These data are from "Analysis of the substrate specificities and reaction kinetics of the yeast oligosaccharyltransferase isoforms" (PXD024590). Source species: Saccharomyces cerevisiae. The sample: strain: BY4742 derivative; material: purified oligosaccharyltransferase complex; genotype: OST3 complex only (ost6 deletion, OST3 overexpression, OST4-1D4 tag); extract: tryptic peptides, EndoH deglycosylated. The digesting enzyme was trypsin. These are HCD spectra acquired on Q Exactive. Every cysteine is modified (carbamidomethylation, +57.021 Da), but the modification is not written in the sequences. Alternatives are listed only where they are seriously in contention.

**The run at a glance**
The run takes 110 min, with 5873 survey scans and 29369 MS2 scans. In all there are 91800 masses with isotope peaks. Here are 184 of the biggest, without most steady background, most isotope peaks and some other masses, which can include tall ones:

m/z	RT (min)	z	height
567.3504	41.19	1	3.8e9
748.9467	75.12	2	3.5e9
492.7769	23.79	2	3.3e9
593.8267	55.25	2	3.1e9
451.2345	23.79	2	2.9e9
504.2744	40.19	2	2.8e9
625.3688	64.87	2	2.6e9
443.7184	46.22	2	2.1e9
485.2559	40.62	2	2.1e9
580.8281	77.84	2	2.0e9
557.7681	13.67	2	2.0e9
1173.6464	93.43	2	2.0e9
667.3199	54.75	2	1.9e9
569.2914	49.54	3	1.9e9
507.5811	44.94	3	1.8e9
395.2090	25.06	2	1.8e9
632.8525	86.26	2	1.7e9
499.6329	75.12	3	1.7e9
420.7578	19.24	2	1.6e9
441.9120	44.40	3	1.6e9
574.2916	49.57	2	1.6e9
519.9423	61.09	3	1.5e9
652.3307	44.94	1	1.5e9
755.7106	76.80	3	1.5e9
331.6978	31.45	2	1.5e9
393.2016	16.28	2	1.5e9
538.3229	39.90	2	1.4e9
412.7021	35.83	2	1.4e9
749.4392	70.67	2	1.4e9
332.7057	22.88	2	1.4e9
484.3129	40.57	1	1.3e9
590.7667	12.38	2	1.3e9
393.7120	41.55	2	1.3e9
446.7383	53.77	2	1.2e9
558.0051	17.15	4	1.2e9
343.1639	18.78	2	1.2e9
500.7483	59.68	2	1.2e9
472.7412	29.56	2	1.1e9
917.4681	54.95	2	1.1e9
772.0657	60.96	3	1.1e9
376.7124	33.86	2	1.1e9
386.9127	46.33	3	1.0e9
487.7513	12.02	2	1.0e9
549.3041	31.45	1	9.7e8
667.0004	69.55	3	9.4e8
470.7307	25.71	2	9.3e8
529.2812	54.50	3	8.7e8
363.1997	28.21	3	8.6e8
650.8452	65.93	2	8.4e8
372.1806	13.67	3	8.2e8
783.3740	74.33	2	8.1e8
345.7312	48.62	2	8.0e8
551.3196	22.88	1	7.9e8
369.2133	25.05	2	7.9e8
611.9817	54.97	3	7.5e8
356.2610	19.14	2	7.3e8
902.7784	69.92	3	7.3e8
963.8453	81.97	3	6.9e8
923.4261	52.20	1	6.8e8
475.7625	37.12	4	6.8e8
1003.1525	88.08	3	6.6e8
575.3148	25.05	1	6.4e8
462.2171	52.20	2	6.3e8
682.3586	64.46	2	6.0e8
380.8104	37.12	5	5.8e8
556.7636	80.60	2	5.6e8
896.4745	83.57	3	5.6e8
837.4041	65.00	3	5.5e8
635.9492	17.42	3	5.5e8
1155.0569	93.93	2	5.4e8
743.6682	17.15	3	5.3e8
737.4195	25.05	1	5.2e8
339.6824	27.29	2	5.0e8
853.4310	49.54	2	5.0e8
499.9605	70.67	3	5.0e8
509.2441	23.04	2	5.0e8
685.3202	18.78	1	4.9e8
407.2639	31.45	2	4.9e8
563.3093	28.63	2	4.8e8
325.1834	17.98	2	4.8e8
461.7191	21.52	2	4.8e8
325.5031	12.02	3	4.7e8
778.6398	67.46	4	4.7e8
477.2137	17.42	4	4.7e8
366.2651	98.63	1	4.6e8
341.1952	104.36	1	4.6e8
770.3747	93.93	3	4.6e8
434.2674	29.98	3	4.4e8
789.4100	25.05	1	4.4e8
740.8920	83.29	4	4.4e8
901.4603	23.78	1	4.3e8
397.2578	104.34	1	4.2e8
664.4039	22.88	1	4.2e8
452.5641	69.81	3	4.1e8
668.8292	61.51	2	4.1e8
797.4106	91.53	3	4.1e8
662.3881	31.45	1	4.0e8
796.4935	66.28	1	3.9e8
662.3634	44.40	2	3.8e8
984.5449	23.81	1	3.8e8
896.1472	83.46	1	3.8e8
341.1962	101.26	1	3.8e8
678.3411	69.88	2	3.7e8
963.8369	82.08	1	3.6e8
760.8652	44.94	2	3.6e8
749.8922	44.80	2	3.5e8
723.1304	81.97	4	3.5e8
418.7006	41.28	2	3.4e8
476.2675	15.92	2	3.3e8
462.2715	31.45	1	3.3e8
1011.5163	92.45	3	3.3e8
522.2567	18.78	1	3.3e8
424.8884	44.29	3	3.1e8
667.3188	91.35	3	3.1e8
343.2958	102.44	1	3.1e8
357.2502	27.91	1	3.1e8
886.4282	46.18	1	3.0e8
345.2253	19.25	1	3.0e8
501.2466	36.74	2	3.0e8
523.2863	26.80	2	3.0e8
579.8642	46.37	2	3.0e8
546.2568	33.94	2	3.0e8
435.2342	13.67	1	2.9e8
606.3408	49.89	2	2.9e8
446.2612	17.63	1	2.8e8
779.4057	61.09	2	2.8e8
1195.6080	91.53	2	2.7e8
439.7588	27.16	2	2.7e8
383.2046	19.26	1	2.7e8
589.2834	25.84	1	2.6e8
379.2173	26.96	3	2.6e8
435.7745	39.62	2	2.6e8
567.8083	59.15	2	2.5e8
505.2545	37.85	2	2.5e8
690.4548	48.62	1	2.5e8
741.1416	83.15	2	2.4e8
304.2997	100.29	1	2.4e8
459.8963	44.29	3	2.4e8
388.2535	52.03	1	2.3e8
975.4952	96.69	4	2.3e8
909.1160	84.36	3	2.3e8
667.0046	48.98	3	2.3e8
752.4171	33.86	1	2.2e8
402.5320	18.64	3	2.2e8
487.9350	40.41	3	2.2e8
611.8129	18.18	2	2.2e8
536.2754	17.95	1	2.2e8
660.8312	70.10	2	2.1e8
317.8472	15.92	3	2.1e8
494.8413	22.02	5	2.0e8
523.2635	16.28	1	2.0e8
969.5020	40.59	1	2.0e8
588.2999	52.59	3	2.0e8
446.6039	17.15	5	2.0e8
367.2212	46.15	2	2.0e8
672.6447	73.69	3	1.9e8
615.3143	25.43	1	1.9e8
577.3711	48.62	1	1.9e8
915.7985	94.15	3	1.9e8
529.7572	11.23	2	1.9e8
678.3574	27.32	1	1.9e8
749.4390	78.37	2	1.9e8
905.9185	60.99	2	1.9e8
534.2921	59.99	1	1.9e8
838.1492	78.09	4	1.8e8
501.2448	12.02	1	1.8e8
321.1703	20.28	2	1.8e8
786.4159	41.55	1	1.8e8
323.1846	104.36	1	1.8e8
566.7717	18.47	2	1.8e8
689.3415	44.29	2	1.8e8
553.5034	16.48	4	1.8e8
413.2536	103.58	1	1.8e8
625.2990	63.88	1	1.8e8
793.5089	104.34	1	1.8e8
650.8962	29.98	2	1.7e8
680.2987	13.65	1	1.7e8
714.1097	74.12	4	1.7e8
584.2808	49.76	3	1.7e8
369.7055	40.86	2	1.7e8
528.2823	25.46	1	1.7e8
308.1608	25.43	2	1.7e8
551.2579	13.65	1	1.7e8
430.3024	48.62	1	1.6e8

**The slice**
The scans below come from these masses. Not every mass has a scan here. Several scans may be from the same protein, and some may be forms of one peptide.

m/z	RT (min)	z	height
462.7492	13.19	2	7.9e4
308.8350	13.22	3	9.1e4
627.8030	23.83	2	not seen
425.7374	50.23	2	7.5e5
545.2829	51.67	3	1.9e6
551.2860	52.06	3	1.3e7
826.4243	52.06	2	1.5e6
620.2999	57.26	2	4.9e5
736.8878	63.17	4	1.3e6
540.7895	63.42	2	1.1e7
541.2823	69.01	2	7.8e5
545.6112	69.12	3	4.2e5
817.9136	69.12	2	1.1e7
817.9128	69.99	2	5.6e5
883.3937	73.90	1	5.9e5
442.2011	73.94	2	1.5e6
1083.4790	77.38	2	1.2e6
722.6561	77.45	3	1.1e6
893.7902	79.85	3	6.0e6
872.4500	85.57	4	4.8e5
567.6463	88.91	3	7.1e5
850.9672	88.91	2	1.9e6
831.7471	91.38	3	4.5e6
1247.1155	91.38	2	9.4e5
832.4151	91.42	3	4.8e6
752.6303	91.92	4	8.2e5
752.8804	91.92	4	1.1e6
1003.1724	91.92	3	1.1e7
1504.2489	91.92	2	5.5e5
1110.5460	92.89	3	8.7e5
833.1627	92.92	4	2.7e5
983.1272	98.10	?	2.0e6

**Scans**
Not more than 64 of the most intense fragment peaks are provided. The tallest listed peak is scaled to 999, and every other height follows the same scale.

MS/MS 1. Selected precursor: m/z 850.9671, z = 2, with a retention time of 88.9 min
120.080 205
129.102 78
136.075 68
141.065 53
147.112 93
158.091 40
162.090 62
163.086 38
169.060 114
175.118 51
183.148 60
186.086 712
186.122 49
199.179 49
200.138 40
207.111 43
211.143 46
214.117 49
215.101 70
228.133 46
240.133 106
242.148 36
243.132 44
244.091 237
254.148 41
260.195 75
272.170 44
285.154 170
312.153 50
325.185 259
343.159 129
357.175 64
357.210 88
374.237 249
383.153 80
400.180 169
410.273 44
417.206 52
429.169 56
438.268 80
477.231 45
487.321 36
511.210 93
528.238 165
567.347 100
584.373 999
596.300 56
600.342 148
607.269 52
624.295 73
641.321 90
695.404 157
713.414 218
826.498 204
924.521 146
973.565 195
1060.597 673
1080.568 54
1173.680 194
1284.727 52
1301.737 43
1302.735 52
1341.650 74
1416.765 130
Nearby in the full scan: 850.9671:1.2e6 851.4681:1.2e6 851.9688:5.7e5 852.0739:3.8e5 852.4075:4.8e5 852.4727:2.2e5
Annotation:
y1: 147.112
y2: 260.195
y3: 374.237
y4: 487.321
y5: 584.373
y6: 713.414
y7: 826.498
y8: 973.565
y9: 1060.597
y10: 1173.680
y11: 1301.737
y12: 1416.765
b2: 186.086
b3: 285.154
b4: 400.180
b5: 528.238
b6: 641.321
y1-H2O: 129.102
y3-NH3: 357.210
y5-NH3: 567.347
y6-H2O: 695.404
b2-NH3: 169.060
b4-NH3: 383.153
b5-NH3: 511.210
b6-NH3: 624.295
a2: 158.091
internal PI-CO: 183.148
internal NV-CO: 186.122
internal IN-CO: 200.138
internal PI: 211.143
internal NV: 214.117
internal VD: 215.101
internal IN: 228.133
internal QI: 242.148
internal LE: 243.132
internal DQ: 244.091
internal PIN: 325.185
internal VDQ: 343.159
internal DQI: 357.175
internal PINL: 438.268
internal SFLE: 477.231
imm. F: 120.080
y11 M+1: 1302.735
Putative peptide: ANVDQISFLEPINLK
Confidence in the match: 99%
From: Nucleoporin POM152 (POM152, P39685)

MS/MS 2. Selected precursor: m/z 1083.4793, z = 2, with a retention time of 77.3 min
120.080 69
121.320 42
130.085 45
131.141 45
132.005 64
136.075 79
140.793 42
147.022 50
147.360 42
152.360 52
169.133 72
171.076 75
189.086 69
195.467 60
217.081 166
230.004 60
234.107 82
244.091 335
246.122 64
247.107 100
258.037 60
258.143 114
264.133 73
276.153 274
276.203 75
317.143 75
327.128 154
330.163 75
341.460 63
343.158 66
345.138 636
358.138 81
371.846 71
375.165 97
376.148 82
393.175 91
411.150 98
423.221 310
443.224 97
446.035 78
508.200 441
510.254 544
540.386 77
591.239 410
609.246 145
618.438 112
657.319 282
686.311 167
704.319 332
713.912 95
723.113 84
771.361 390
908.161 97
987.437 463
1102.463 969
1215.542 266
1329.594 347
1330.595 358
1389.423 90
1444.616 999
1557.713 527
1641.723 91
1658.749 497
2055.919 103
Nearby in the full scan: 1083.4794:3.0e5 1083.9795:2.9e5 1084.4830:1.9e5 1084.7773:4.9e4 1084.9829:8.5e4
Annotation:
y2: 276.153
y3: 423.221
y4: 510.254
y5: 657.319
y6: 771.361
y8: 987.437
y9: 1102.463
y10: 1215.542
y11: 1329.594
y12: 1444.616
y14: 1658.749
b2: 217.081
b3: 345.138
b4: 508.200
b5: 609.246
y1-NH3: 130.085
y2-H2O: 258.143
y14-NH3: 1641.723
b3-H2O: 327.128
b5-H2O: 591.239
b6-H2O: 704.319
a2: 189.086
a3: 317.143
internal DQ: 244.091
internal TID: 330.163
internal IDN: 343.158
internal QYT-H2O: 375.165
internal QYT: 393.175
imm. F: 120.080
imm. Y: 136.075
y11 M+1: 1330.595
Putative peptide: TDQYTIDNIDSENFSFEK
Confidence in the match: 99%
From: Nucleoporin POM152 (POM152, P39685)

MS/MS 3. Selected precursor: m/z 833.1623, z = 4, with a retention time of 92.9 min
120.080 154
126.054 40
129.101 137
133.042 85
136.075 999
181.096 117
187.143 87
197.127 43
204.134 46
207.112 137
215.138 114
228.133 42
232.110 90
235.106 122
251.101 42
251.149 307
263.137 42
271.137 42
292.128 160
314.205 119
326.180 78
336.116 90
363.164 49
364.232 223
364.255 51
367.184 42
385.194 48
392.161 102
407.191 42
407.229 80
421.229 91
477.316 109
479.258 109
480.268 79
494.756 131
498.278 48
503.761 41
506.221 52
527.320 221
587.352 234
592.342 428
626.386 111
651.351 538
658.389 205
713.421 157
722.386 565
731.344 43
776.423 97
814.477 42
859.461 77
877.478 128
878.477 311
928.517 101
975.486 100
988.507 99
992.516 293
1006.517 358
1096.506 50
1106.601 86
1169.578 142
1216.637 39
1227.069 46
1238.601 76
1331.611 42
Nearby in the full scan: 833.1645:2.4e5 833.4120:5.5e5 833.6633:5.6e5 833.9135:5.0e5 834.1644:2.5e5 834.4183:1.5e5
Annotation:
y3: 407.229
y5: 651.351
y5++: 326.180
y6: 722.386
y8: 878.477
y9: 992.516
y21++: 1227.069
b2: 251.149
b3: 364.232
b4: 477.316
b5: 592.342
b7: 776.423
b8: 877.478
b9: 1006.517
b9++: 503.761
b10: 1169.578
y1-H2O: 129.101
y5-CH4SO: 587.352
y6-CH4SO: 658.389
y8-CH4SO: 814.477
y9-CH4SO: 928.517
y9-NH3: 975.486
y11-NH3: 1216.637
b8-H2O: 859.461
b9-H2O: 988.507
b9-H2O++: 494.756
b24-NH3++: 1331.611
internal AY-CO: 207.112
internal LN: 228.133
internal AY: 235.106
internal YV: 263.137
internal NGV: 271.137
internal YQ: 292.128
internal GDY: 336.116
internal AYQ: 363.164
internal PFM(+15.99): 392.161
internal HILD: 479.258
imm. F: 120.080
imm. C(cam): 133.042
imm. Y: 136.075
Putative peptide: IHILDPSTEYCVGDYVAYQLNGVAPFM(+15.99)IK
Confidence in the match: 90%
From: Nucleoporin POM152 (POM152, P39685)

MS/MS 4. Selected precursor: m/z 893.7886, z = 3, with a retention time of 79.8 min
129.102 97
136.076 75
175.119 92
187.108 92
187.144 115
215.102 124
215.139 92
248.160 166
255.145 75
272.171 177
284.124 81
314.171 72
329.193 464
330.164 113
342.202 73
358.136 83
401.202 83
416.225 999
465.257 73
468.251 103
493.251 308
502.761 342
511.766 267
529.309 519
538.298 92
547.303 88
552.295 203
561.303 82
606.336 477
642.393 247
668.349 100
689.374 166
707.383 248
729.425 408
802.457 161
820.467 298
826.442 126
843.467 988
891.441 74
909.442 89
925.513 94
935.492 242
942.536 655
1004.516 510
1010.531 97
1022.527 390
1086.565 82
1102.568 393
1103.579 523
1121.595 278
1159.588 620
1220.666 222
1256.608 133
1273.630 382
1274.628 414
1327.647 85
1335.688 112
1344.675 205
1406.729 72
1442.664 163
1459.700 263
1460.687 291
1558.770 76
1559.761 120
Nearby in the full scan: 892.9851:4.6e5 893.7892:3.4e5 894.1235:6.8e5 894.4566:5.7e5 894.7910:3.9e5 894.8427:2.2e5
Annotation:
y1: 175.119
y2: 272.171
y3: 329.193
y4: 416.225
y5: 529.309
y6: 642.393
y7: 729.425
y8: 843.467
y9: 942.536
y10: 1102.568
y11: 1159.588
y12: 1273.630
y13: 1344.675
y14: 1459.700
y15: 1558.770
b5: 493.251
b6: 606.336
b7: 707.383
b8: 820.467
b9: 935.492
b9++: 468.251
b10: 1022.527
b10++: 511.766
b11: 1121.595
b11++: 561.303
b12: 1220.666
b13: 1335.688
b13++: 668.349
b14: 1406.729
y2-NH3: 255.145
y8-NH3: 826.442
y9-NH3: 925.513
y12-NH3: 1256.608
y13-NH3: 1327.647
y14-NH3: 1442.664
y25-H2O++: 1274.628
b7-H2O: 689.374
b8-H2O: 802.457
b10-H2O: 1004.516
b10-H2O++: 502.761
b11-H2O: 1103.579
b11-H2O++: 552.295
a5: 465.257
internal SV: 187.108
internal IT-CO: 187.144
internal VD: 215.102
internal IT: 215.139
internal VVD: 314.171
internal TID: 330.164
internal DANG: 358.136
internal DSVV: 401.202
y15 M+1: 1559.761
Putative peptide: LGNHAITIDSVVDANGCVNSLISGPR
Confidence in the match: 99%
From: Nucleoporin POM152 (POM152, P39685)

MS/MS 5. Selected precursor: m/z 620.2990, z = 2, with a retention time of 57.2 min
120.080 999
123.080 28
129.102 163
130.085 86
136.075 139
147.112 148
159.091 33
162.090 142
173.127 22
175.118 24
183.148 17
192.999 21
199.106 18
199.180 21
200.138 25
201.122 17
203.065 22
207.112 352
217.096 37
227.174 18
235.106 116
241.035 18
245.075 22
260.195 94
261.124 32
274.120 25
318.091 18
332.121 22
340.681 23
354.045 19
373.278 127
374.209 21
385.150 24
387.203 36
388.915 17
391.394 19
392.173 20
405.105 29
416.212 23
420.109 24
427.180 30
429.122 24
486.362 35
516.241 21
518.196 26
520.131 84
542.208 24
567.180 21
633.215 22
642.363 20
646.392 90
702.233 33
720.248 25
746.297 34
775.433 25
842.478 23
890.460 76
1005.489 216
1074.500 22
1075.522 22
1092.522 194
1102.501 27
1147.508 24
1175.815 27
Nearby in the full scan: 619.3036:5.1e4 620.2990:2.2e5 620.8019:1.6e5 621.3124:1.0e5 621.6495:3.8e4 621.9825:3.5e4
Annotation:
y1: 147.112
y2: 260.195
y3: 373.278
y4: 486.362
y5: 646.392
y6: 775.433
y7: 890.460
y8: 1005.489
y9: 1092.522
b2: 235.106
y1-H2O: 129.102
y1-NH3: 130.085
y9-H2O: 1074.500
b2-H2O: 217.096
b3-H2O: 332.121
a2: 207.112
internal IL-CO: 199.180
internal SD: 203.065
internal IL: 227.174
internal DE: 245.075
internal CI: 274.120
internal SDD: 318.091
internal CIL: 387.203
internal DEC: 405.105
internal DDEC: 520.131
imm. F: 120.080
Putative peptide: FSDDECILIK
Confidence in the match: 99%
From: T-complex protein 1 subunit alpha (TCP1, P12612)

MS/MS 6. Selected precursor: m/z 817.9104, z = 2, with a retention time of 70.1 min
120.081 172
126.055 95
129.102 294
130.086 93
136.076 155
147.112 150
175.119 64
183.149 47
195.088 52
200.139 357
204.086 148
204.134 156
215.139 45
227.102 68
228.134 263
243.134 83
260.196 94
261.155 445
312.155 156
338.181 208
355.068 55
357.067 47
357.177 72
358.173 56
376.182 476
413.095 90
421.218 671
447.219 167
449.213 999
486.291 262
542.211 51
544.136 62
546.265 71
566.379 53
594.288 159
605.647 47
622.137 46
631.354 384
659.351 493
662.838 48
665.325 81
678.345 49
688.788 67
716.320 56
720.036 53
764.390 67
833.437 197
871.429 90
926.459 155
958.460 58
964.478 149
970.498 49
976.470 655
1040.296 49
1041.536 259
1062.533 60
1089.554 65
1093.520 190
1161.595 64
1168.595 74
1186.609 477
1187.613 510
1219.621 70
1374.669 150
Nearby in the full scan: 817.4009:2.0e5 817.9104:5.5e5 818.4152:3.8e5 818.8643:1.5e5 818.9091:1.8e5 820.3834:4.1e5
Annotation:
y1: 147.112
y2: 204.134
y3: 261.155
y4: 376.182
y5: 447.219
y6: 594.288
y7: 665.325
y8: 764.390
y10: 976.470
y11: 1089.554
y12: 1186.609
b3: 312.155
b4: 449.213
b5: 546.265
b6: 659.351
b8: 871.429
b9: 970.498
b10: 1041.536
b13: 1374.669
y1-H2O: 129.102
y1-NH3: 130.086
y4-H2O: 358.173
y10-H2O: 958.460
y12-H2O: 1168.595
a4: 421.218
a6: 631.354
internal TVH: 338.181
imm. F: 120.081
y12 M+1: 1187.613
Putative peptide: (-17.03)-QTVHPIPDVAFADGGK
Confidence in the match: 99%
From: Nucleoporin POM152 (POM152, P39685)

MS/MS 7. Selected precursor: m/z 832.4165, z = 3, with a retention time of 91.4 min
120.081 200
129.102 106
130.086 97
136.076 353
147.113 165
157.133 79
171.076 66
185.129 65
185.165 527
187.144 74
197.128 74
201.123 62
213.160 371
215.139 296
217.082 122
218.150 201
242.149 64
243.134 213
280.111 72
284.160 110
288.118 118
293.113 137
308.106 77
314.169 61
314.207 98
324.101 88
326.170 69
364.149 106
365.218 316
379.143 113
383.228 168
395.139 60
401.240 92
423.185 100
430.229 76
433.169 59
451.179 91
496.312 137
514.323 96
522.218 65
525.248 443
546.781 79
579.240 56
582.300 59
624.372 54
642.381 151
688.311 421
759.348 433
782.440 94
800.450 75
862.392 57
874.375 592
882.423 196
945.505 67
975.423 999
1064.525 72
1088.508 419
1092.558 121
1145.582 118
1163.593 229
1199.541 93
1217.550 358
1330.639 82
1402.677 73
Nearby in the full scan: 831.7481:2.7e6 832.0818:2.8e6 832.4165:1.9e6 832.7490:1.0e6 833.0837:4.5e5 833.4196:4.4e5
Annotation:
y1: 147.113
y2: 218.150
y3: 365.218
y4: 525.248
y5: 688.311
y6: 759.348
y7: 874.375
y8: 975.423
y9: 1088.508
y10: 1217.550
y11: 1330.639
b2: 213.160
b3: 314.207
b4: 401.240
b5: 514.323
b6: 642.381
b8: 800.450
b10: 1092.558
b11: 1163.593
y1-H2O: 129.102
y1-NH3: 130.086
y2-NH3: 201.123
y10-H2O: 1199.541
b4-H2O: 383.228
b5-H2O: 496.312
b6-H2O: 624.372
b8-H2O: 782.440
b9-H2O: 945.505
b11-H2O: 1145.582
a2: 185.165
internal AI-CO: 157.133
internal AI: 185.129
internal IT-CO: 187.144
internal IT-H2O: 197.128
internal IT: 215.139
internal TD: 217.082
internal LQ: 242.149
internal IE: 243.134
internal CF-CO: 280.111
internal TDA: 288.118
internal YE: 293.113
internal CF: 308.106
internal EAI: 314.169
internal YC: 324.101
internal YEA: 364.149
internal CFA: 379.143
internal AYC: 395.139
internal TSLQ: 430.229
internal GTYE: 451.179
imm. F: 120.081
imm. Y: 136.076
Putative peptide: VITSLQGTYEAIEITDAYCFAK at M+2
Confidence in the match: 99%
From: Nucleoporin POM152 (POM152, P39685)

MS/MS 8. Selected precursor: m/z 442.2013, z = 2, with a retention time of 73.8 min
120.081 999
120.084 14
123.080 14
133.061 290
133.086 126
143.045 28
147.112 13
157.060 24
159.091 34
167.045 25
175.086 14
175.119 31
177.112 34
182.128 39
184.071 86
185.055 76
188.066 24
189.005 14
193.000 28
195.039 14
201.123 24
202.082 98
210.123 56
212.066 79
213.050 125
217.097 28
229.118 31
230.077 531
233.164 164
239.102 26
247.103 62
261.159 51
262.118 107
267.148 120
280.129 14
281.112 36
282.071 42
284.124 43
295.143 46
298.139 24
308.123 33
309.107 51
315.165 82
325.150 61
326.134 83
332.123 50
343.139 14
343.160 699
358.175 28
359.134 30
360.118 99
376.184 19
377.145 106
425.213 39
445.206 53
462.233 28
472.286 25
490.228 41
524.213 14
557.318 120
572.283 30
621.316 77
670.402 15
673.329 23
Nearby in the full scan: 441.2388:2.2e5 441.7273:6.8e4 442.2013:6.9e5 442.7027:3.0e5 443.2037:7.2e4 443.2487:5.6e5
Annotation:
y1: 133.061
y2: 247.103
b2: 230.077
b3: 343.160
b4: 490.228
y3-NH3: 377.145
y4-NH3: 524.213
b2-H2O: 212.066
b2-NH3: 213.050
b3-H2O: 325.150
b3-NH3: 326.134
a2: 202.082
a3: 315.165
a4: 462.233
internal DL-CO: 201.123
internal DL: 229.118
internal LF-CO: 233.164
internal LF: 261.159
internal FN: 262.118
internal FF-CO: 267.148
internal FF: 295.143
internal DLF: 376.184
imm. F: 120.081
Putative peptide: NDLFFNN
Confidence in the match: 98%
From: Nucleoporin POM152 (POM152, P39685)

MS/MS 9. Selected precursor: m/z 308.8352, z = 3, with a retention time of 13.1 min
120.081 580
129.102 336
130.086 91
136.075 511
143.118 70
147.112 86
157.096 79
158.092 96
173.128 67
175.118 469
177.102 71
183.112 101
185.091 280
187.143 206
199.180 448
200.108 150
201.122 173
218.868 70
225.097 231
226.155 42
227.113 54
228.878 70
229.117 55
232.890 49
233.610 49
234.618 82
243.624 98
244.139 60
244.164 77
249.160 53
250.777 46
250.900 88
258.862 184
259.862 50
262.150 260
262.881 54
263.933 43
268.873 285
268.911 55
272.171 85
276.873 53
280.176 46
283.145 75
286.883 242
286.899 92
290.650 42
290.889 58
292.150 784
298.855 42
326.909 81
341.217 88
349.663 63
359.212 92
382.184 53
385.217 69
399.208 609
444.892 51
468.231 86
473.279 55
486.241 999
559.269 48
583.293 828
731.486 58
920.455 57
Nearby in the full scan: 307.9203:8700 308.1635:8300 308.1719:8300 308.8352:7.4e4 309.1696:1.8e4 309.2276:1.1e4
Annotation:
y1: 175.118
y2: 262.150
y3: 399.208
y3++: 200.108
y4: 486.241
y4++: 243.624
y5: 583.293
y5++: 292.150
y6++: 349.663
y1-NH3: 158.092
y2-H2O: 244.139
y3-NH3: 382.184
y4-H2O: 468.231
y4-H2O++: 234.618
y5-H2O++: 283.145
a2: 199.180
internal PS-CO: 157.096
internal PS: 185.091
internal ID-CO: 201.122
internal SH: 225.097
internal ID: 229.117
Putative peptide: LIDPSHSR
Confidence in the match: 99%
From: Protein SIP5 (SIP5, P40210)

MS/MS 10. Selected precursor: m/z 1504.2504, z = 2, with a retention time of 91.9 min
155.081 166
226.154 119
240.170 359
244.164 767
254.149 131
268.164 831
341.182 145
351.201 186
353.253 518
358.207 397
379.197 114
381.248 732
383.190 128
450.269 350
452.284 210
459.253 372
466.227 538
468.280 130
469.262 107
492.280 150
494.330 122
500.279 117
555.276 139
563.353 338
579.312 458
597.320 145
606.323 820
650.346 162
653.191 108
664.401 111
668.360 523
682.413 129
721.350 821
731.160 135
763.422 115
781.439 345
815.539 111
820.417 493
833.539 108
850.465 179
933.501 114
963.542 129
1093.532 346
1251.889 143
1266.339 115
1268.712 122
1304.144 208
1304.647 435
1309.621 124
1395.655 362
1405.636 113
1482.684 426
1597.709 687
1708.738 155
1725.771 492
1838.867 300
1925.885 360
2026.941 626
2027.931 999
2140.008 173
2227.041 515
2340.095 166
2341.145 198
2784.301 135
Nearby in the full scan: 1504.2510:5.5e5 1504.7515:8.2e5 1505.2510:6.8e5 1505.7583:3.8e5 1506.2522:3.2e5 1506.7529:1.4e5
Annotation:
y2: 244.164
y3: 358.207
y4: 459.253
y5: 606.323
y6: 721.350
y7: 820.417
y8: 933.501
y9: 1093.532
y12: 1395.655
y13: 1482.684
y14: 1597.709
y15: 1725.771
y16: 1838.867
y17: 1925.885
y18: 2026.941
y19: 2140.008
y20: 2227.041
y24++: 1304.144
b6: 555.276
b7: 668.360
b8: 781.439
y2-H2O: 226.154
y3-NH3: 341.182
y15-NH3: 1708.738
b3-H2O: 254.149
b4-H2O: 383.190
b7-H2O: 650.346
b9-H2O: 850.465
b10-H2O: 963.542
internal PG: 155.081
internal PGI: 268.164
internal PGII: 381.248
internal PGIIS: 468.280
y24++ M+1: 1304.647
y18 M+1: 2027.931
Putative peptide: LASEPGIISITSLQDSSSQCIVDFTNPK
Confidence in the match: 99%
From: Nucleoporin POM152 (POM152, P39685)

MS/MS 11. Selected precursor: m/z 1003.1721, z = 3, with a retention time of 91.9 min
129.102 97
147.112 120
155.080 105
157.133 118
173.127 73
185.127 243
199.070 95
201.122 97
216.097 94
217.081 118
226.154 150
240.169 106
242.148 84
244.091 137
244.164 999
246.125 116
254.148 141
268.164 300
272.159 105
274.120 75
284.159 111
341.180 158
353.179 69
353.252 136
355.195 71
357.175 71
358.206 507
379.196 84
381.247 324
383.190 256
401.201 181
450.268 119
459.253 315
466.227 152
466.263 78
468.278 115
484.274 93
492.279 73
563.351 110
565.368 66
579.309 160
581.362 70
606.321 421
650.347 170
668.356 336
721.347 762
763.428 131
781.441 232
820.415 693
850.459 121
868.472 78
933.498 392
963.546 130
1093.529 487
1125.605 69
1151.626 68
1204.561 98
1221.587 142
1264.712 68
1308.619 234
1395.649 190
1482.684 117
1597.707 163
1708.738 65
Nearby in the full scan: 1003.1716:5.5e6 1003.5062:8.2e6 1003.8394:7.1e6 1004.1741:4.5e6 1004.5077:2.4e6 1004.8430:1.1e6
The same neutral mass as scan 10, in a different charge state and at about the same time. The peaks in common include that scan's y5, y6, y7, y8, y9, y12, y13 and y14.
Annotation:
y1: 147.112
y2: 244.164
y3: 358.206
y4: 459.253
y5: 606.321
y6: 721.347
y7: 820.415
y8: 933.498
y9: 1093.529
y10: 1221.587
y11: 1308.619
y12: 1395.649
y13: 1482.684
y14: 1597.707
b2: 185.127
b3: 272.159
b4: 401.201
b7: 668.356
b8: 781.441
b9: 868.472
y1-H2O: 129.102
y2-H2O: 226.154
y3-NH3: 341.180
y10-NH3: 1204.561
y15-NH3: 1708.738
b3-H2O: 254.148
b4-H2O: 383.190
b7-H2O: 650.347
b8-H2O: 763.428
b9-H2O: 850.459
b10-H2O: 963.546
b12-H2O: 1151.626
b13-H2O: 1264.712
a2: 157.133
internal PG: 155.080
internal IS-CO: 173.127
internal SE-H2O: 199.070
internal IS: 201.122
internal SQ: 216.097
internal SE: 217.081
internal LQ: 242.148
internal QD: 244.091
internal CI-CO: 246.125
internal PGI: 268.164
internal CI: 274.120
internal LQD: 357.175
internal PGII: 381.247
internal PGIIS: 468.278
internal PGIISI: 581.362
Putative peptide: LASEPGIISITSLQDSSSQCIVDFTNPK
Confidence in the match: 99%
From: Nucleoporin POM152 (POM152, P39685)

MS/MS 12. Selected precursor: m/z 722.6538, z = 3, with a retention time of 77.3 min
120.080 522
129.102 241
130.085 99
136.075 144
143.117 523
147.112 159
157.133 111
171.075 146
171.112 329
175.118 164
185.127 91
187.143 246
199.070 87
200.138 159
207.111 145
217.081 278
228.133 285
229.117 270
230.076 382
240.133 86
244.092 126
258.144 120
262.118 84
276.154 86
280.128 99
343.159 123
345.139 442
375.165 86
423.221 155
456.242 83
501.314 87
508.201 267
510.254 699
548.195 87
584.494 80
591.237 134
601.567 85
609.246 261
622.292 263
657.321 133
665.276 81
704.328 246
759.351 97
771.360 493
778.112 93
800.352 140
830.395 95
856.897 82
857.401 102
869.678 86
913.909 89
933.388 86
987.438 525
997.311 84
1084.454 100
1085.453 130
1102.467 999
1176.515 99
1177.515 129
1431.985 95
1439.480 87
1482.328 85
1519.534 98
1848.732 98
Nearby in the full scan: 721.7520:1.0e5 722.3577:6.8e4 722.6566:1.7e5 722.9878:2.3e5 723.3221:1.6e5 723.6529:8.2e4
The same neutral mass as scan 2, at another charge and at about the same time. The peaks in common include scan 2's b5, y2, y3, y4, y5, y6, y8 and y9.
Annotation:
y1: 147.112
y2: 276.154
y3: 423.221
y4: 510.254
y5: 657.321
y6: 771.360
y8: 987.438
y9: 1102.467
b2: 217.081
b3: 345.139
b4: 508.201
b5: 609.246
y1-H2O: 129.102
y1-NH3: 130.085
y2-H2O: 258.144
y9-H2O: 1084.454
b2-H2O: 199.070
b5-H2O: 591.237
b6-H2O: 704.328
b8-H2O: 933.388
internal NI-CO: 200.138
internal NI: 228.133
internal ID: 229.117
internal DN: 230.076
internal DQ: 244.092
internal NF: 262.118
internal IDN: 343.159
internal IDNI: 456.242
imm. F: 120.080
imm. Y: 136.075
y9-H2O M+1: 1085.453
Putative peptide: TDQYTIDNIDSENFSFEK
Confidence in the match: 99%
From: Nucleoporin POM152 (POM152, P39685)

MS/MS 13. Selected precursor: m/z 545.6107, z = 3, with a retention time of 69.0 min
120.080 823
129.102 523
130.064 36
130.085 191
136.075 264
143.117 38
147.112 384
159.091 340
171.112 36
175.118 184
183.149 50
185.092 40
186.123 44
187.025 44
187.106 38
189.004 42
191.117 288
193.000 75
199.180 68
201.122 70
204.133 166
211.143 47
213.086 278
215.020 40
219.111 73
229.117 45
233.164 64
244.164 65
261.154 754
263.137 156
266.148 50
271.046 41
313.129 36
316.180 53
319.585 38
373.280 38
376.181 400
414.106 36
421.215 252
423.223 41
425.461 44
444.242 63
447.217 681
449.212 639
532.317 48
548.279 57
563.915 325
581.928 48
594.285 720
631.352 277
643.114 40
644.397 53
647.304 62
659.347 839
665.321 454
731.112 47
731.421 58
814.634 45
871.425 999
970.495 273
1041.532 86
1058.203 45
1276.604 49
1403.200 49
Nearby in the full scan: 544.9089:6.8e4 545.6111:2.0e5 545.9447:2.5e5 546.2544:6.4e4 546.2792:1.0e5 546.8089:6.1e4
The same neutral mass as scan 6, at another charge. Shared peaks include scan 6's b10, y1, y2, y3, y4, y5, y6 and y7.
Annotation:
y1: 147.112
y2: 204.133
y3: 261.154
y4: 376.181
y5: 447.217
y6: 594.285
y7: 665.321
b2: 213.086
b4: 449.212
b6: 659.347
b8: 871.425
b9: 970.495
b10: 1041.532
y1-H2O: 129.102
y1-NH3: 130.085
y2-H2O: 186.123
y2-NH3: 187.106
y7-H2O: 647.304
a2: 185.092
a4: 421.215
a6: 631.352
internal VA-CO: 143.117
internal VA: 171.112
internal PI-CO: 183.149
internal AF-CO: 191.117
internal TV: 201.122
internal PI: 211.143
internal AF: 219.111
internal PIPD: 423.223
imm. F: 120.080
Putative peptide: (-17.03)-QTVHPIPDVAFADGGK
Confidence in the match: 99%
From: Nucleoporin POM152 (POM152, P39685)

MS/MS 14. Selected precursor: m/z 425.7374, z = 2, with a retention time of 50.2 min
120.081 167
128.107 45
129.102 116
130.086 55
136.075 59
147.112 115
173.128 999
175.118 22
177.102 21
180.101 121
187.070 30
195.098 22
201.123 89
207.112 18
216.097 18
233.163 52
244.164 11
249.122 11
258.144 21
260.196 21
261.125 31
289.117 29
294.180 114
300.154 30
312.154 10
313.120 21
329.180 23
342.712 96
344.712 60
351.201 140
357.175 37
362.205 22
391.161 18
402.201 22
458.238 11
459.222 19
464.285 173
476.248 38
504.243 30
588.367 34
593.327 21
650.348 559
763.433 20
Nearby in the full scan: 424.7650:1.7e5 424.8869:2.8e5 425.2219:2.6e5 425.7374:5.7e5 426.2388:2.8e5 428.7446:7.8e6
Annotation:
y1: 147.112
y2: 294.180
y3: 351.201
y4: 464.285
y5: 593.327
y6: 650.348
y7: 763.433
b2: 201.123
b3: 258.144
y1-H2O: 129.102
y1-NH3: 130.086
a2: 173.128
internal GE: 187.070
internal LGE: 300.154
internal GELG: 357.175
imm. F: 120.081
Putative peptide: SLGELGFK
Confidence in the match: 99%
From: General amino acid permease AGP1 (AGP1, P25376)

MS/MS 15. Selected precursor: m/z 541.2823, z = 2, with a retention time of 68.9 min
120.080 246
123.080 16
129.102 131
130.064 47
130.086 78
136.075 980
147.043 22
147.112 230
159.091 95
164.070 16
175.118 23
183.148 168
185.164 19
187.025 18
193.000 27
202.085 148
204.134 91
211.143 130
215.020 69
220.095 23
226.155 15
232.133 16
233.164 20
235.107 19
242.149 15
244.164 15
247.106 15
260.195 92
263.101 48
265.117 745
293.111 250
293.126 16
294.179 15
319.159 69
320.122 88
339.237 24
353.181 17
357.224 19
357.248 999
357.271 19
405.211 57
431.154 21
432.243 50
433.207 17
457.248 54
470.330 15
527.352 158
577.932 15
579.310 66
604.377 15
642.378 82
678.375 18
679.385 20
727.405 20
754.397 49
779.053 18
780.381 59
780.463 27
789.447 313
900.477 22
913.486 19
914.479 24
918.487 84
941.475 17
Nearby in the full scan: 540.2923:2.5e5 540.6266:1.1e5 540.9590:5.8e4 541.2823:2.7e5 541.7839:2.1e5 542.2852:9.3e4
Annotation:
y1: 147.112
y2: 260.195
y3: 357.248
y4: 470.330
y5: 527.352
y6: 642.378
y7: 789.447
y8: 918.487
b2: 293.111
y1-H2O: 129.102
y1-NH3: 130.086
y3-H2O: 339.237
y8-H2O: 900.477
a2: 265.117
internal IP-CO: 183.148
internal IP: 211.143
internal FN(+0.98)-CO: 235.107
internal FN(+0.98): 263.101
internal FN(+0.98)G: 320.122
internal FN(+0.98)GI: 433.207
imm. F: 120.080
imm. Y: 136.075
Putative peptide: YEFN(+0.98)GIPLK
Confidence in the match: 99%
From: Nucleoporin POM152 (POM152, P39685)

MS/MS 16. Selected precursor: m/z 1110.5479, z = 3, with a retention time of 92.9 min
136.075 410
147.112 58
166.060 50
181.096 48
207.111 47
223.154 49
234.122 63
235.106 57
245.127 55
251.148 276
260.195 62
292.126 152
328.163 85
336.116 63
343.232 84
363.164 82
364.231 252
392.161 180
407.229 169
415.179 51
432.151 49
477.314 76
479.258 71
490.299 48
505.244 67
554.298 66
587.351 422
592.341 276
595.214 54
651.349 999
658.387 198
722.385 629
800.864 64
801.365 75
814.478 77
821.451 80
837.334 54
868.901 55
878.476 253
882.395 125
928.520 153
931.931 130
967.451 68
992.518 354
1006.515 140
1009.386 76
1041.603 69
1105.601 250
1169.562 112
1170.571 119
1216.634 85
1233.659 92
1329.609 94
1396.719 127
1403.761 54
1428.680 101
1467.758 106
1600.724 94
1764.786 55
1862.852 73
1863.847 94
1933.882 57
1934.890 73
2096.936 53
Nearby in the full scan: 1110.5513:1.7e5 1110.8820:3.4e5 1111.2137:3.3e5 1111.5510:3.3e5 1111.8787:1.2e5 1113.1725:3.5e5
The same neutral mass as scan 3, at another charge and at about the same time. The peaks in common include scan 3's b4, b5, b9, y3, y5, y6, y8 and y9.
Annotation:
y1: 147.112
y2: 260.195
y3: 407.229
y4: 554.298
y5: 651.349
y6: 722.385
y7: 821.451
y8: 878.476
y9: 992.518
y10: 1105.601
y11: 1233.659
y12: 1396.719
y13: 1467.758
b2: 251.148
b3: 364.231
b4: 477.314
b5: 592.341
b9: 1006.515
b11: 1329.609
b12: 1428.680
b14: 1600.724
b14++: 800.864
b15++: 882.395
b16: 1862.852
b16++: 931.931
b17: 1933.882
b17++: 967.451
b18: 2096.936
y3-CH4SO: 343.232
y4-CH4SO: 490.299
y5-CH4SO: 587.351
y6-CH4SO: 658.387
y8-CH4SO: 814.478
y9-CH4SO: 928.520
y10-CH4SO: 1041.603
y11-NH3: 1216.634
y13-CH4SO: 1403.761
a2: 223.154
internal AY-CO: 207.111
internal AY: 235.106
internal PF: 245.127
internal YQ: 292.126
internal GDY: 336.116
internal AYQ: 363.164
internal PFM(+15.99): 392.161
internal PSTE: 415.179
internal CVGD: 432.151
internal HILD: 479.258
internal PFM(+15.99)I: 505.244
imm. Y: 136.075
b14++ M+1: 801.365
b16 M+1: 1863.847
b17 M+1: 1934.890
Putative peptide: IHILDPSTEYCVGDYVAYQLNGVAPFM(+15.99)IK
Confidence in the match: 99%
From: Nucleoporin POM152 (POM152, P39685)

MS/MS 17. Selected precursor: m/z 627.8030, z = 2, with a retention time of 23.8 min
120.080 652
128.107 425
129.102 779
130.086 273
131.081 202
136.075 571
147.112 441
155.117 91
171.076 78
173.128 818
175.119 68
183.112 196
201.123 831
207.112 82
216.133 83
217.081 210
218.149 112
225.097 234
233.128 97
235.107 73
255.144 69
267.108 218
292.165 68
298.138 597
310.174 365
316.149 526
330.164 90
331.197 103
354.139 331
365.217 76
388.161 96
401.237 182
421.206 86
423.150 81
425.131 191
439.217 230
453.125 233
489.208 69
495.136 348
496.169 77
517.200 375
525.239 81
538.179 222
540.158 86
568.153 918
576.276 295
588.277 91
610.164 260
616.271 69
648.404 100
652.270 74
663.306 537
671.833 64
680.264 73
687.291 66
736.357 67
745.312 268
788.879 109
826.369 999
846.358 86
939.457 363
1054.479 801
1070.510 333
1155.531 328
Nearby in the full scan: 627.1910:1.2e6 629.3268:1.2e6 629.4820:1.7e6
Annotation:
y1: 147.112
y2: 310.174
y3: 439.217
y4: 576.276
y5: 663.306
y6: 826.369
y7: 939.457
y8: 1054.479
y9: 1155.531
b2: 201.123
b3: 316.149
y1-H2O: 129.102
y1-NH3: 130.086
y2-H2O: 292.165
y3-H2O: 421.206
b2-H2O: 183.112
b3-H2O: 298.138
a2: 173.128
internal TD: 217.081
internal SH: 225.097
internal HE: 267.108
internal TDI: 330.164
internal SHE: 354.139
internal YSH: 388.161
internal YSHE: 517.200
imm. Y: 136.075
Putative peptide: VTDIYSHEYK
Confidence in the match: 99%
From: Nucleoporin POM152 (POM152, P39685)

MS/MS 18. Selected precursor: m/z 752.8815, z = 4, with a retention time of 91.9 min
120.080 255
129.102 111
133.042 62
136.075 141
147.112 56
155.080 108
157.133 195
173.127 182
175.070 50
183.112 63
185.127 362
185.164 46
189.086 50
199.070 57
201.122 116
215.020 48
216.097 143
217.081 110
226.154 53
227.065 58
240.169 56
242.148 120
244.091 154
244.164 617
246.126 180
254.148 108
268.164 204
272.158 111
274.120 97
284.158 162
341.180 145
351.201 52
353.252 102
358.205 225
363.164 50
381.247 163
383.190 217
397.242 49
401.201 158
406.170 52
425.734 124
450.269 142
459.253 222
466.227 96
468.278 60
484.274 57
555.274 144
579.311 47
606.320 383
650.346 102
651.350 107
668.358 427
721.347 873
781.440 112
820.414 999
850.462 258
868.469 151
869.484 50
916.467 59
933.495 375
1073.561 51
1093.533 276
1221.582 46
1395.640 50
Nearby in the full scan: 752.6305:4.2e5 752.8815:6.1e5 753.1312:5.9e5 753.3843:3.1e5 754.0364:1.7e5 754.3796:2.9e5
Annotation:
y1: 147.112
y2: 244.164
y3: 358.205
y4: 459.253
y5: 606.320
y6: 721.347
y7: 820.414
y8: 933.495
y9: 1093.533
y10: 1221.582
y12: 1395.640
b2: 185.127
b3: 272.158
b4: 401.201
b6: 555.274
b7: 668.358
b8: 781.440
b9: 868.469
y1-H2O: 129.102
y2-H2O: 226.154
y3-NH3: 341.180
y8-NH3: 916.467
b3-H2O: 254.148
b4-H2O: 383.190
b7-H2O: 650.346
b9-H2O: 850.462
a2: 157.133
internal PG: 155.080
internal IS-CO: 173.127
internal SS: 175.070
internal IS-H2O: 183.112
internal TS: 189.086
internal SE-H2O: 199.070
internal IS: 201.122
internal SQ: 216.097
internal SE: 217.081
internal LQ: 242.148
internal QD: 244.091
internal CI-CO: 246.126
internal PGI: 268.164
internal CI: 274.120
internal FTN: 363.164
internal PGII: 381.247
internal PGIIS: 468.278
imm. F: 120.080
imm. C(cam): 133.042
b7-H2O M+1: 651.350
Putative peptide: LASEPGIISITSLQDSSSQCIVDFTNPK at M+1
Confidence in the match: 99%
From: Nucleoporin POM152 (POM152, P39685)

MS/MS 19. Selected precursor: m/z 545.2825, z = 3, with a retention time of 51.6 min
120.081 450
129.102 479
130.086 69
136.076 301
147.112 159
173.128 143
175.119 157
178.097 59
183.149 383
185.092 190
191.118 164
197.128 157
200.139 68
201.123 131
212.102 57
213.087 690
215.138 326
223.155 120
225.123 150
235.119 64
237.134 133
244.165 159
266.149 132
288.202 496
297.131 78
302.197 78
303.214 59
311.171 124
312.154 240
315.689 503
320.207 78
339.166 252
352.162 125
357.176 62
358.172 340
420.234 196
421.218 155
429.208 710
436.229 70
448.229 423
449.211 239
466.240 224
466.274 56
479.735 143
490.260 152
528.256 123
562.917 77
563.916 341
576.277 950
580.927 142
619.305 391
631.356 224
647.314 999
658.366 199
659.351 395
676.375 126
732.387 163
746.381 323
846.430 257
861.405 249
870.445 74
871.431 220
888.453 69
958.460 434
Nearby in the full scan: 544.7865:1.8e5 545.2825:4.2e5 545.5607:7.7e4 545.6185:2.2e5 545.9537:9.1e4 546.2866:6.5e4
Annotation:
y1: 147.112
y4: 358.172
y5: 429.208
y6: 576.277
y7: 647.314
y8: 746.381
y9: 861.405
y10: 958.460
y10++: 479.735
b4: 466.240
b6: 676.375
b8: 888.453
y1-H2O: 129.102
y1-NH3: 130.086
b2-H2O: 212.102
b2-NH3: 213.087
b3-H2O: 311.171
b3-NH3: 312.154
b4-H2O: 448.229
b4-NH3: 449.211
b6-H2O: 658.366
b6-NH3: 659.351
b8-H2O: 870.445
b8-NH3: 871.431
internal TV-CO: 173.128
internal TV: 201.123
internal HP: 235.119
internal VH: 237.134
imm. F: 120.081
Putative peptide: QTVHPIPDVAFAD(-18.01)GGK
Confidence in the match: 85%
Lower-ranked matches: other - 15%
From: Nucleoporin POM152 (POM152, P39685)

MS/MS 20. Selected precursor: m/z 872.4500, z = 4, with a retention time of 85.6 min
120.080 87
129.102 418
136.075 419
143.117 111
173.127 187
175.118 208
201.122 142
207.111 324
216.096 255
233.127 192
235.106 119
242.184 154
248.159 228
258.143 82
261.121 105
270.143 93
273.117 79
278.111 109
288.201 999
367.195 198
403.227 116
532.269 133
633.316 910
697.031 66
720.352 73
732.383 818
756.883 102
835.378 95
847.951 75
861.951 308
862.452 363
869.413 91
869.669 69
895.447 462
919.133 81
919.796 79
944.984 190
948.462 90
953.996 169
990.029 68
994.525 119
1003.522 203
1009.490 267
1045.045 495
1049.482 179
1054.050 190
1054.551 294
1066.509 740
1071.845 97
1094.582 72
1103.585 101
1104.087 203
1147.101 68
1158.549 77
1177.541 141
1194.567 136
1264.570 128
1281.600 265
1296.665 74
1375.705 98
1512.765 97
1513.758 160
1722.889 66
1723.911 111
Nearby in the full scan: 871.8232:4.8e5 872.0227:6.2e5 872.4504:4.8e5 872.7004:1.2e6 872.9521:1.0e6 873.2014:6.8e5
Annotation:
y1: 175.118
y2: 288.201
y3: 403.227
y4: 532.269
y5: 633.316
y6: 732.383
y7: 895.447
y8: 1009.490
y9: 1066.509
y10: 1194.567
y11: 1281.600
b2: 242.184
b6: 720.352
b7: 835.378
b8: 948.462
b12: 1375.705
b13: 1512.765
b13++: 756.883
b15: 1722.889
b15++: 861.951
b17++: 953.996
b18++: 1003.522
b19++: 1054.050
b20++: 1103.585
b21++: 1147.101
b24++: 1296.665
b25+++: 919.133
y9-NH3: 1049.482
y10-NH3: 1177.541
y11-NH3: 1264.570
b17-H2O++: 944.984
b18-H2O++: 994.525
b19-H2O++: 1045.045
b20-H2O++: 1094.582
internal LS-CO: 173.127
internal LS: 201.122
internal SQ: 216.096
internal SQG: 273.117
internal NY: 278.111
imm. F: 120.080
imm. Y: 136.075
b15++ M+1: 862.452
b19++ M+1: 1054.551
b20++ M+1: 1104.087
b13 M+1: 1513.758
Putative peptide: LKSEFDDLSLNIHPIPSVTVSQGNYVTEDIR
Confidence in the match: 98%
From: Nucleoporin POM152 (POM152, P39685)

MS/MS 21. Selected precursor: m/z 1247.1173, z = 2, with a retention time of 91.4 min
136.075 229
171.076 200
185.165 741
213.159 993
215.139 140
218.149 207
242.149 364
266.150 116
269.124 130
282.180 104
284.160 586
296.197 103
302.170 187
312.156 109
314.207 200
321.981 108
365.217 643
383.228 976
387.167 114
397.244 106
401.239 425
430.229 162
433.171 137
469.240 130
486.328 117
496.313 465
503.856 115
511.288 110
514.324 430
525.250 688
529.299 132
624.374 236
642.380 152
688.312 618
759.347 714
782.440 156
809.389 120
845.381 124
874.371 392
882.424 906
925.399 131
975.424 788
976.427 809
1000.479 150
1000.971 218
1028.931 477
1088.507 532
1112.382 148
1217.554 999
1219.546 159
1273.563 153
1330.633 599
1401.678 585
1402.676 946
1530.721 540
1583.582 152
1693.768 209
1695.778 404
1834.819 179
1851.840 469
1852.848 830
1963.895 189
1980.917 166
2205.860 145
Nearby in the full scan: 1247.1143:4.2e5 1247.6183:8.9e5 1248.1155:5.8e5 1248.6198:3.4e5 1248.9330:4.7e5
Annotation:
y2: 218.149
y3: 365.217
y4: 525.250
y5: 688.312
y6: 759.347
y7: 874.371
y8: 975.424
y9: 1088.507
y10: 1217.554
y11: 1330.633
y12: 1401.678
y13: 1530.721
y14: 1693.768
y16: 1851.840
b2: 213.159
b3: 314.207
b4: 401.239
b5: 514.324
b6: 642.380
y16-NH3: 1834.819
b3-H2O: 296.197
b4-H2O: 383.228
b5-H2O: 496.313
b6-H2O: 624.374
b8-H2O: 782.440
a2: 185.165
a5: 486.328
internal IT: 215.139
internal LQ: 242.149
internal ITS-H2O: 284.160
internal ITS: 302.170
internal TSLQ: 430.229
imm. Y: 136.075
y8 M+1: 976.427
y12 M+1: 1402.676
y16 M+1: 1852.848
Putative peptide: VITSLQGTYEAIEITDAYCFAK
Confidence in the match: 99%
From: Nucleoporin POM152 (POM152, P39685)

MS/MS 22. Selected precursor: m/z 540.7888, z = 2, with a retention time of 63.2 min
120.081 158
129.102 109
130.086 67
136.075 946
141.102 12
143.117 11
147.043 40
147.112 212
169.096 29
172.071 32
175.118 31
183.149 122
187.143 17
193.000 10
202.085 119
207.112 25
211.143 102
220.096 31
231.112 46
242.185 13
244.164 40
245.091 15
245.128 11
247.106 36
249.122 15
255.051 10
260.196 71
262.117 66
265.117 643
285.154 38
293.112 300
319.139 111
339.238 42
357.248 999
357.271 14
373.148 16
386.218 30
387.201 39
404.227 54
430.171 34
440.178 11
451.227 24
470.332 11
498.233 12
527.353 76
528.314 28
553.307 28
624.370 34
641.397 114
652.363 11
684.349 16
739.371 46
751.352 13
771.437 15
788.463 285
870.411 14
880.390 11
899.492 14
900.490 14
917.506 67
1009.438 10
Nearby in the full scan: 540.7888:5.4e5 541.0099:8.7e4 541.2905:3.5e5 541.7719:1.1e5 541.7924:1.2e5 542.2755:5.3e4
Compared with scan 15, the neutral mass is about 0.99 Da lighter. Shared peaks include that scan's b2, y1, y2, y3, y4 and y5. Moved by the same mass: that scan's y6 to 641.397, y7 to 788.463, y8 to 917.506.
Annotation:
y1: 147.112
y2: 260.196
y3: 357.248
y4: 470.332
y5: 527.353
y6: 641.397
y7: 788.463
y8: 917.506
b2: 293.112
b3: 440.178
y1-H2O: 129.102
y1-NH3: 130.086
y2-H2O: 242.185
y3-H2O: 339.238
y6-NH3: 624.370
y7-NH3: 771.437
y7-NH3++: 386.218
y8-H2O: 899.492
a2: 265.117
internal NG: 172.071
internal IP-CO: 183.149
internal IP: 211.143
internal FN: 262.117
internal NGI: 285.154
internal FNG: 319.139
imm. F: 120.081
imm. Y: 136.075
y8-H2O M+1: 900.490
Putative peptide: YEFNGIPLK
Confidence in the match: 99%
From: Nucleoporin POM152 (POM152, P39685)

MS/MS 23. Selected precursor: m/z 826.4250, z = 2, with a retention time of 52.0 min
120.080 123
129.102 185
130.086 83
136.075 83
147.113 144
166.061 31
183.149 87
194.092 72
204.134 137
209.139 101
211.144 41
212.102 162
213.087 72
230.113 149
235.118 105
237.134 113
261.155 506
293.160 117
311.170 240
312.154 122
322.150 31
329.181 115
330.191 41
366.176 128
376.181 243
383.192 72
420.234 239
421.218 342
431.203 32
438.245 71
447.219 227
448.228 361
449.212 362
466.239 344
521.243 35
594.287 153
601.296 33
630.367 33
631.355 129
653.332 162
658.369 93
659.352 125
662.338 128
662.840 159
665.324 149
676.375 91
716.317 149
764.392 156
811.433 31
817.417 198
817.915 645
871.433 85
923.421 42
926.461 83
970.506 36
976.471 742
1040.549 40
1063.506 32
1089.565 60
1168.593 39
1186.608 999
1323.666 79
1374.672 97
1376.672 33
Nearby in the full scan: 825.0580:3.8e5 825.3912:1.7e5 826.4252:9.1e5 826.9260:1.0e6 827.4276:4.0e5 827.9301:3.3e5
Relative to scan 13, this peptide measures about 17.03 Da heavier. Recurring here: scan 13's y1, y2, y3, y4, y5, y6 and y7. Moved by the same mass: scan 13's b2 to 230.113, b4 to 466.239, b6 to 676.375.
Annotation:
y1: 147.113
y2: 204.134
y3: 261.155
y4: 376.181
y5: 447.219
y6: 594.287
y7: 665.324
y8: 764.392
y10: 976.471
y12: 1186.608
y13: 1323.666
y13++: 662.338
b2: 230.113
b3: 329.181
b4: 466.239
b6: 676.375
y1-H2O: 129.102
y1-NH3: 130.086
y9-H2O++: 431.203
y12-H2O: 1168.593
y13-H2O++: 653.332
b2-H2O: 212.102
b2-NH3: 213.087
b3-H2O: 311.170
b3-NH3: 312.154
b4-H2O: 448.228
b4-NH3: 449.212
b6-H2O: 658.369
b6-NH3: 659.352
b8-NH3: 871.433
b9-NH3: 970.506
b10-H2O: 1040.549
b13-NH3: 1374.672
a4: 438.245
precursor-H2O++: 817.417
precursor-NH3++: 817.915
internal PI-CO: 183.149
internal VH-CO: 209.139
internal PI: 211.144
internal HP: 235.118
internal VH: 237.134
internal PDVA: 383.192
internal PDVAFA: 601.296
imm. F: 120.080
y13++ M+1: 662.840
Putative peptide: QTVHPIPDVAFADGGK
Confidence in the match: 99%
From: Nucleoporin POM152 (POM152, P39685)

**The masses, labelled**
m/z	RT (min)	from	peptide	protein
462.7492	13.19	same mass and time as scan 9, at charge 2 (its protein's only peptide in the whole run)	LIDPSHSR	SIP5 (rests on one peptide)
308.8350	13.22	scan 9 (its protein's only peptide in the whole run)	LIDPSHSR	SIP5 (rests on one peptide)
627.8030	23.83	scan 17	VTDIYSHEYK	POM152
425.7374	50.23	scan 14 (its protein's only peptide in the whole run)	SLGELGFK	AGP1 (rests on one peptide)
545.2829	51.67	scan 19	QTVHPIPDVAFAD(-18.01)GGK	POM152
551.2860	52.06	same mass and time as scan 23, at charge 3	QTVHPIPDVAFADGGK	POM152
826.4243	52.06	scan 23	QTVHPIPDVAFADGGK	POM152
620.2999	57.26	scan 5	FSDDECILIK	TCP1
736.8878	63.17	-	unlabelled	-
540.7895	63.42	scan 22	YEFNGIPLK	POM152
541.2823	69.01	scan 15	YEFN(+0.98)GIPLK	POM152
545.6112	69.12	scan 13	(-17.03)-QTVHPIPDVAFADGGK	POM152
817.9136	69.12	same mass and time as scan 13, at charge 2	(-17.03)-QTVHPIPDVAFADGGK	POM152
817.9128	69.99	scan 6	(-17.03)-QTVHPIPDVAFADGGK	POM152
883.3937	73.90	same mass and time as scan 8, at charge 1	NDLFFNN	POM152
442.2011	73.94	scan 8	NDLFFNN	POM152
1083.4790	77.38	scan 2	TDQYTIDNIDSENFSFEK	POM152
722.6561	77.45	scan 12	TDQYTIDNIDSENFSFEK	POM152
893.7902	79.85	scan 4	LGNHAITIDSVVDANGCVNSLISGPR	POM152
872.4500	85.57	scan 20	LKSEFDDLSLNIHPIPSVTVSQGNYVTEDIR	POM152
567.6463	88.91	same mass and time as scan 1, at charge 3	ANVDQISFLEPINLK	POM152
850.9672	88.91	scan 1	ANVDQISFLEPINLK	POM152
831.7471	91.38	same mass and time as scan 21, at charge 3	VITSLQGTYEAIEITDAYCFAK	POM152
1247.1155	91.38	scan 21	VITSLQGTYEAIEITDAYCFAK	POM152
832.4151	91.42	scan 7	VITSLQGTYEAIEITDAYCFAK at M+2	POM152
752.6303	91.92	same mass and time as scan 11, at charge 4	LASEPGIISITSLQDSSSQCIVDFTNPK	POM152
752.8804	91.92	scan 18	LASEPGIISITSLQDSSSQCIVDFTNPK at M+1	POM152
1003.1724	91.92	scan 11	LASEPGIISITSLQDSSSQCIVDFTNPK	POM152
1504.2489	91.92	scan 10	LASEPGIISITSLQDSSSQCIVDFTNPK	POM152
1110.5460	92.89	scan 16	IHILDPSTEYCVGDYVAYQLNGVAPFM(+15.99)IK	POM152
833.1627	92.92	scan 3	IHILDPSTEYCVGDYVAYQLNGVAPFM(+15.99)IK	POM152
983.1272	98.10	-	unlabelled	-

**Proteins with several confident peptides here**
- Scans 1, 2, 3, 4, 6, 7, 8, 10, 11, 12, 13, 15, 16, 17, 18, 19, 20, 21, 22 and 23: 11 peptides of Nucleoporin POM152 (POM152, P39685). These scans cover residues 1029-1044, 1051-1065, 1087-1104, 1111-1136, 1149-1186, 1197-1255 and 1299-1337 of its 1337 residues.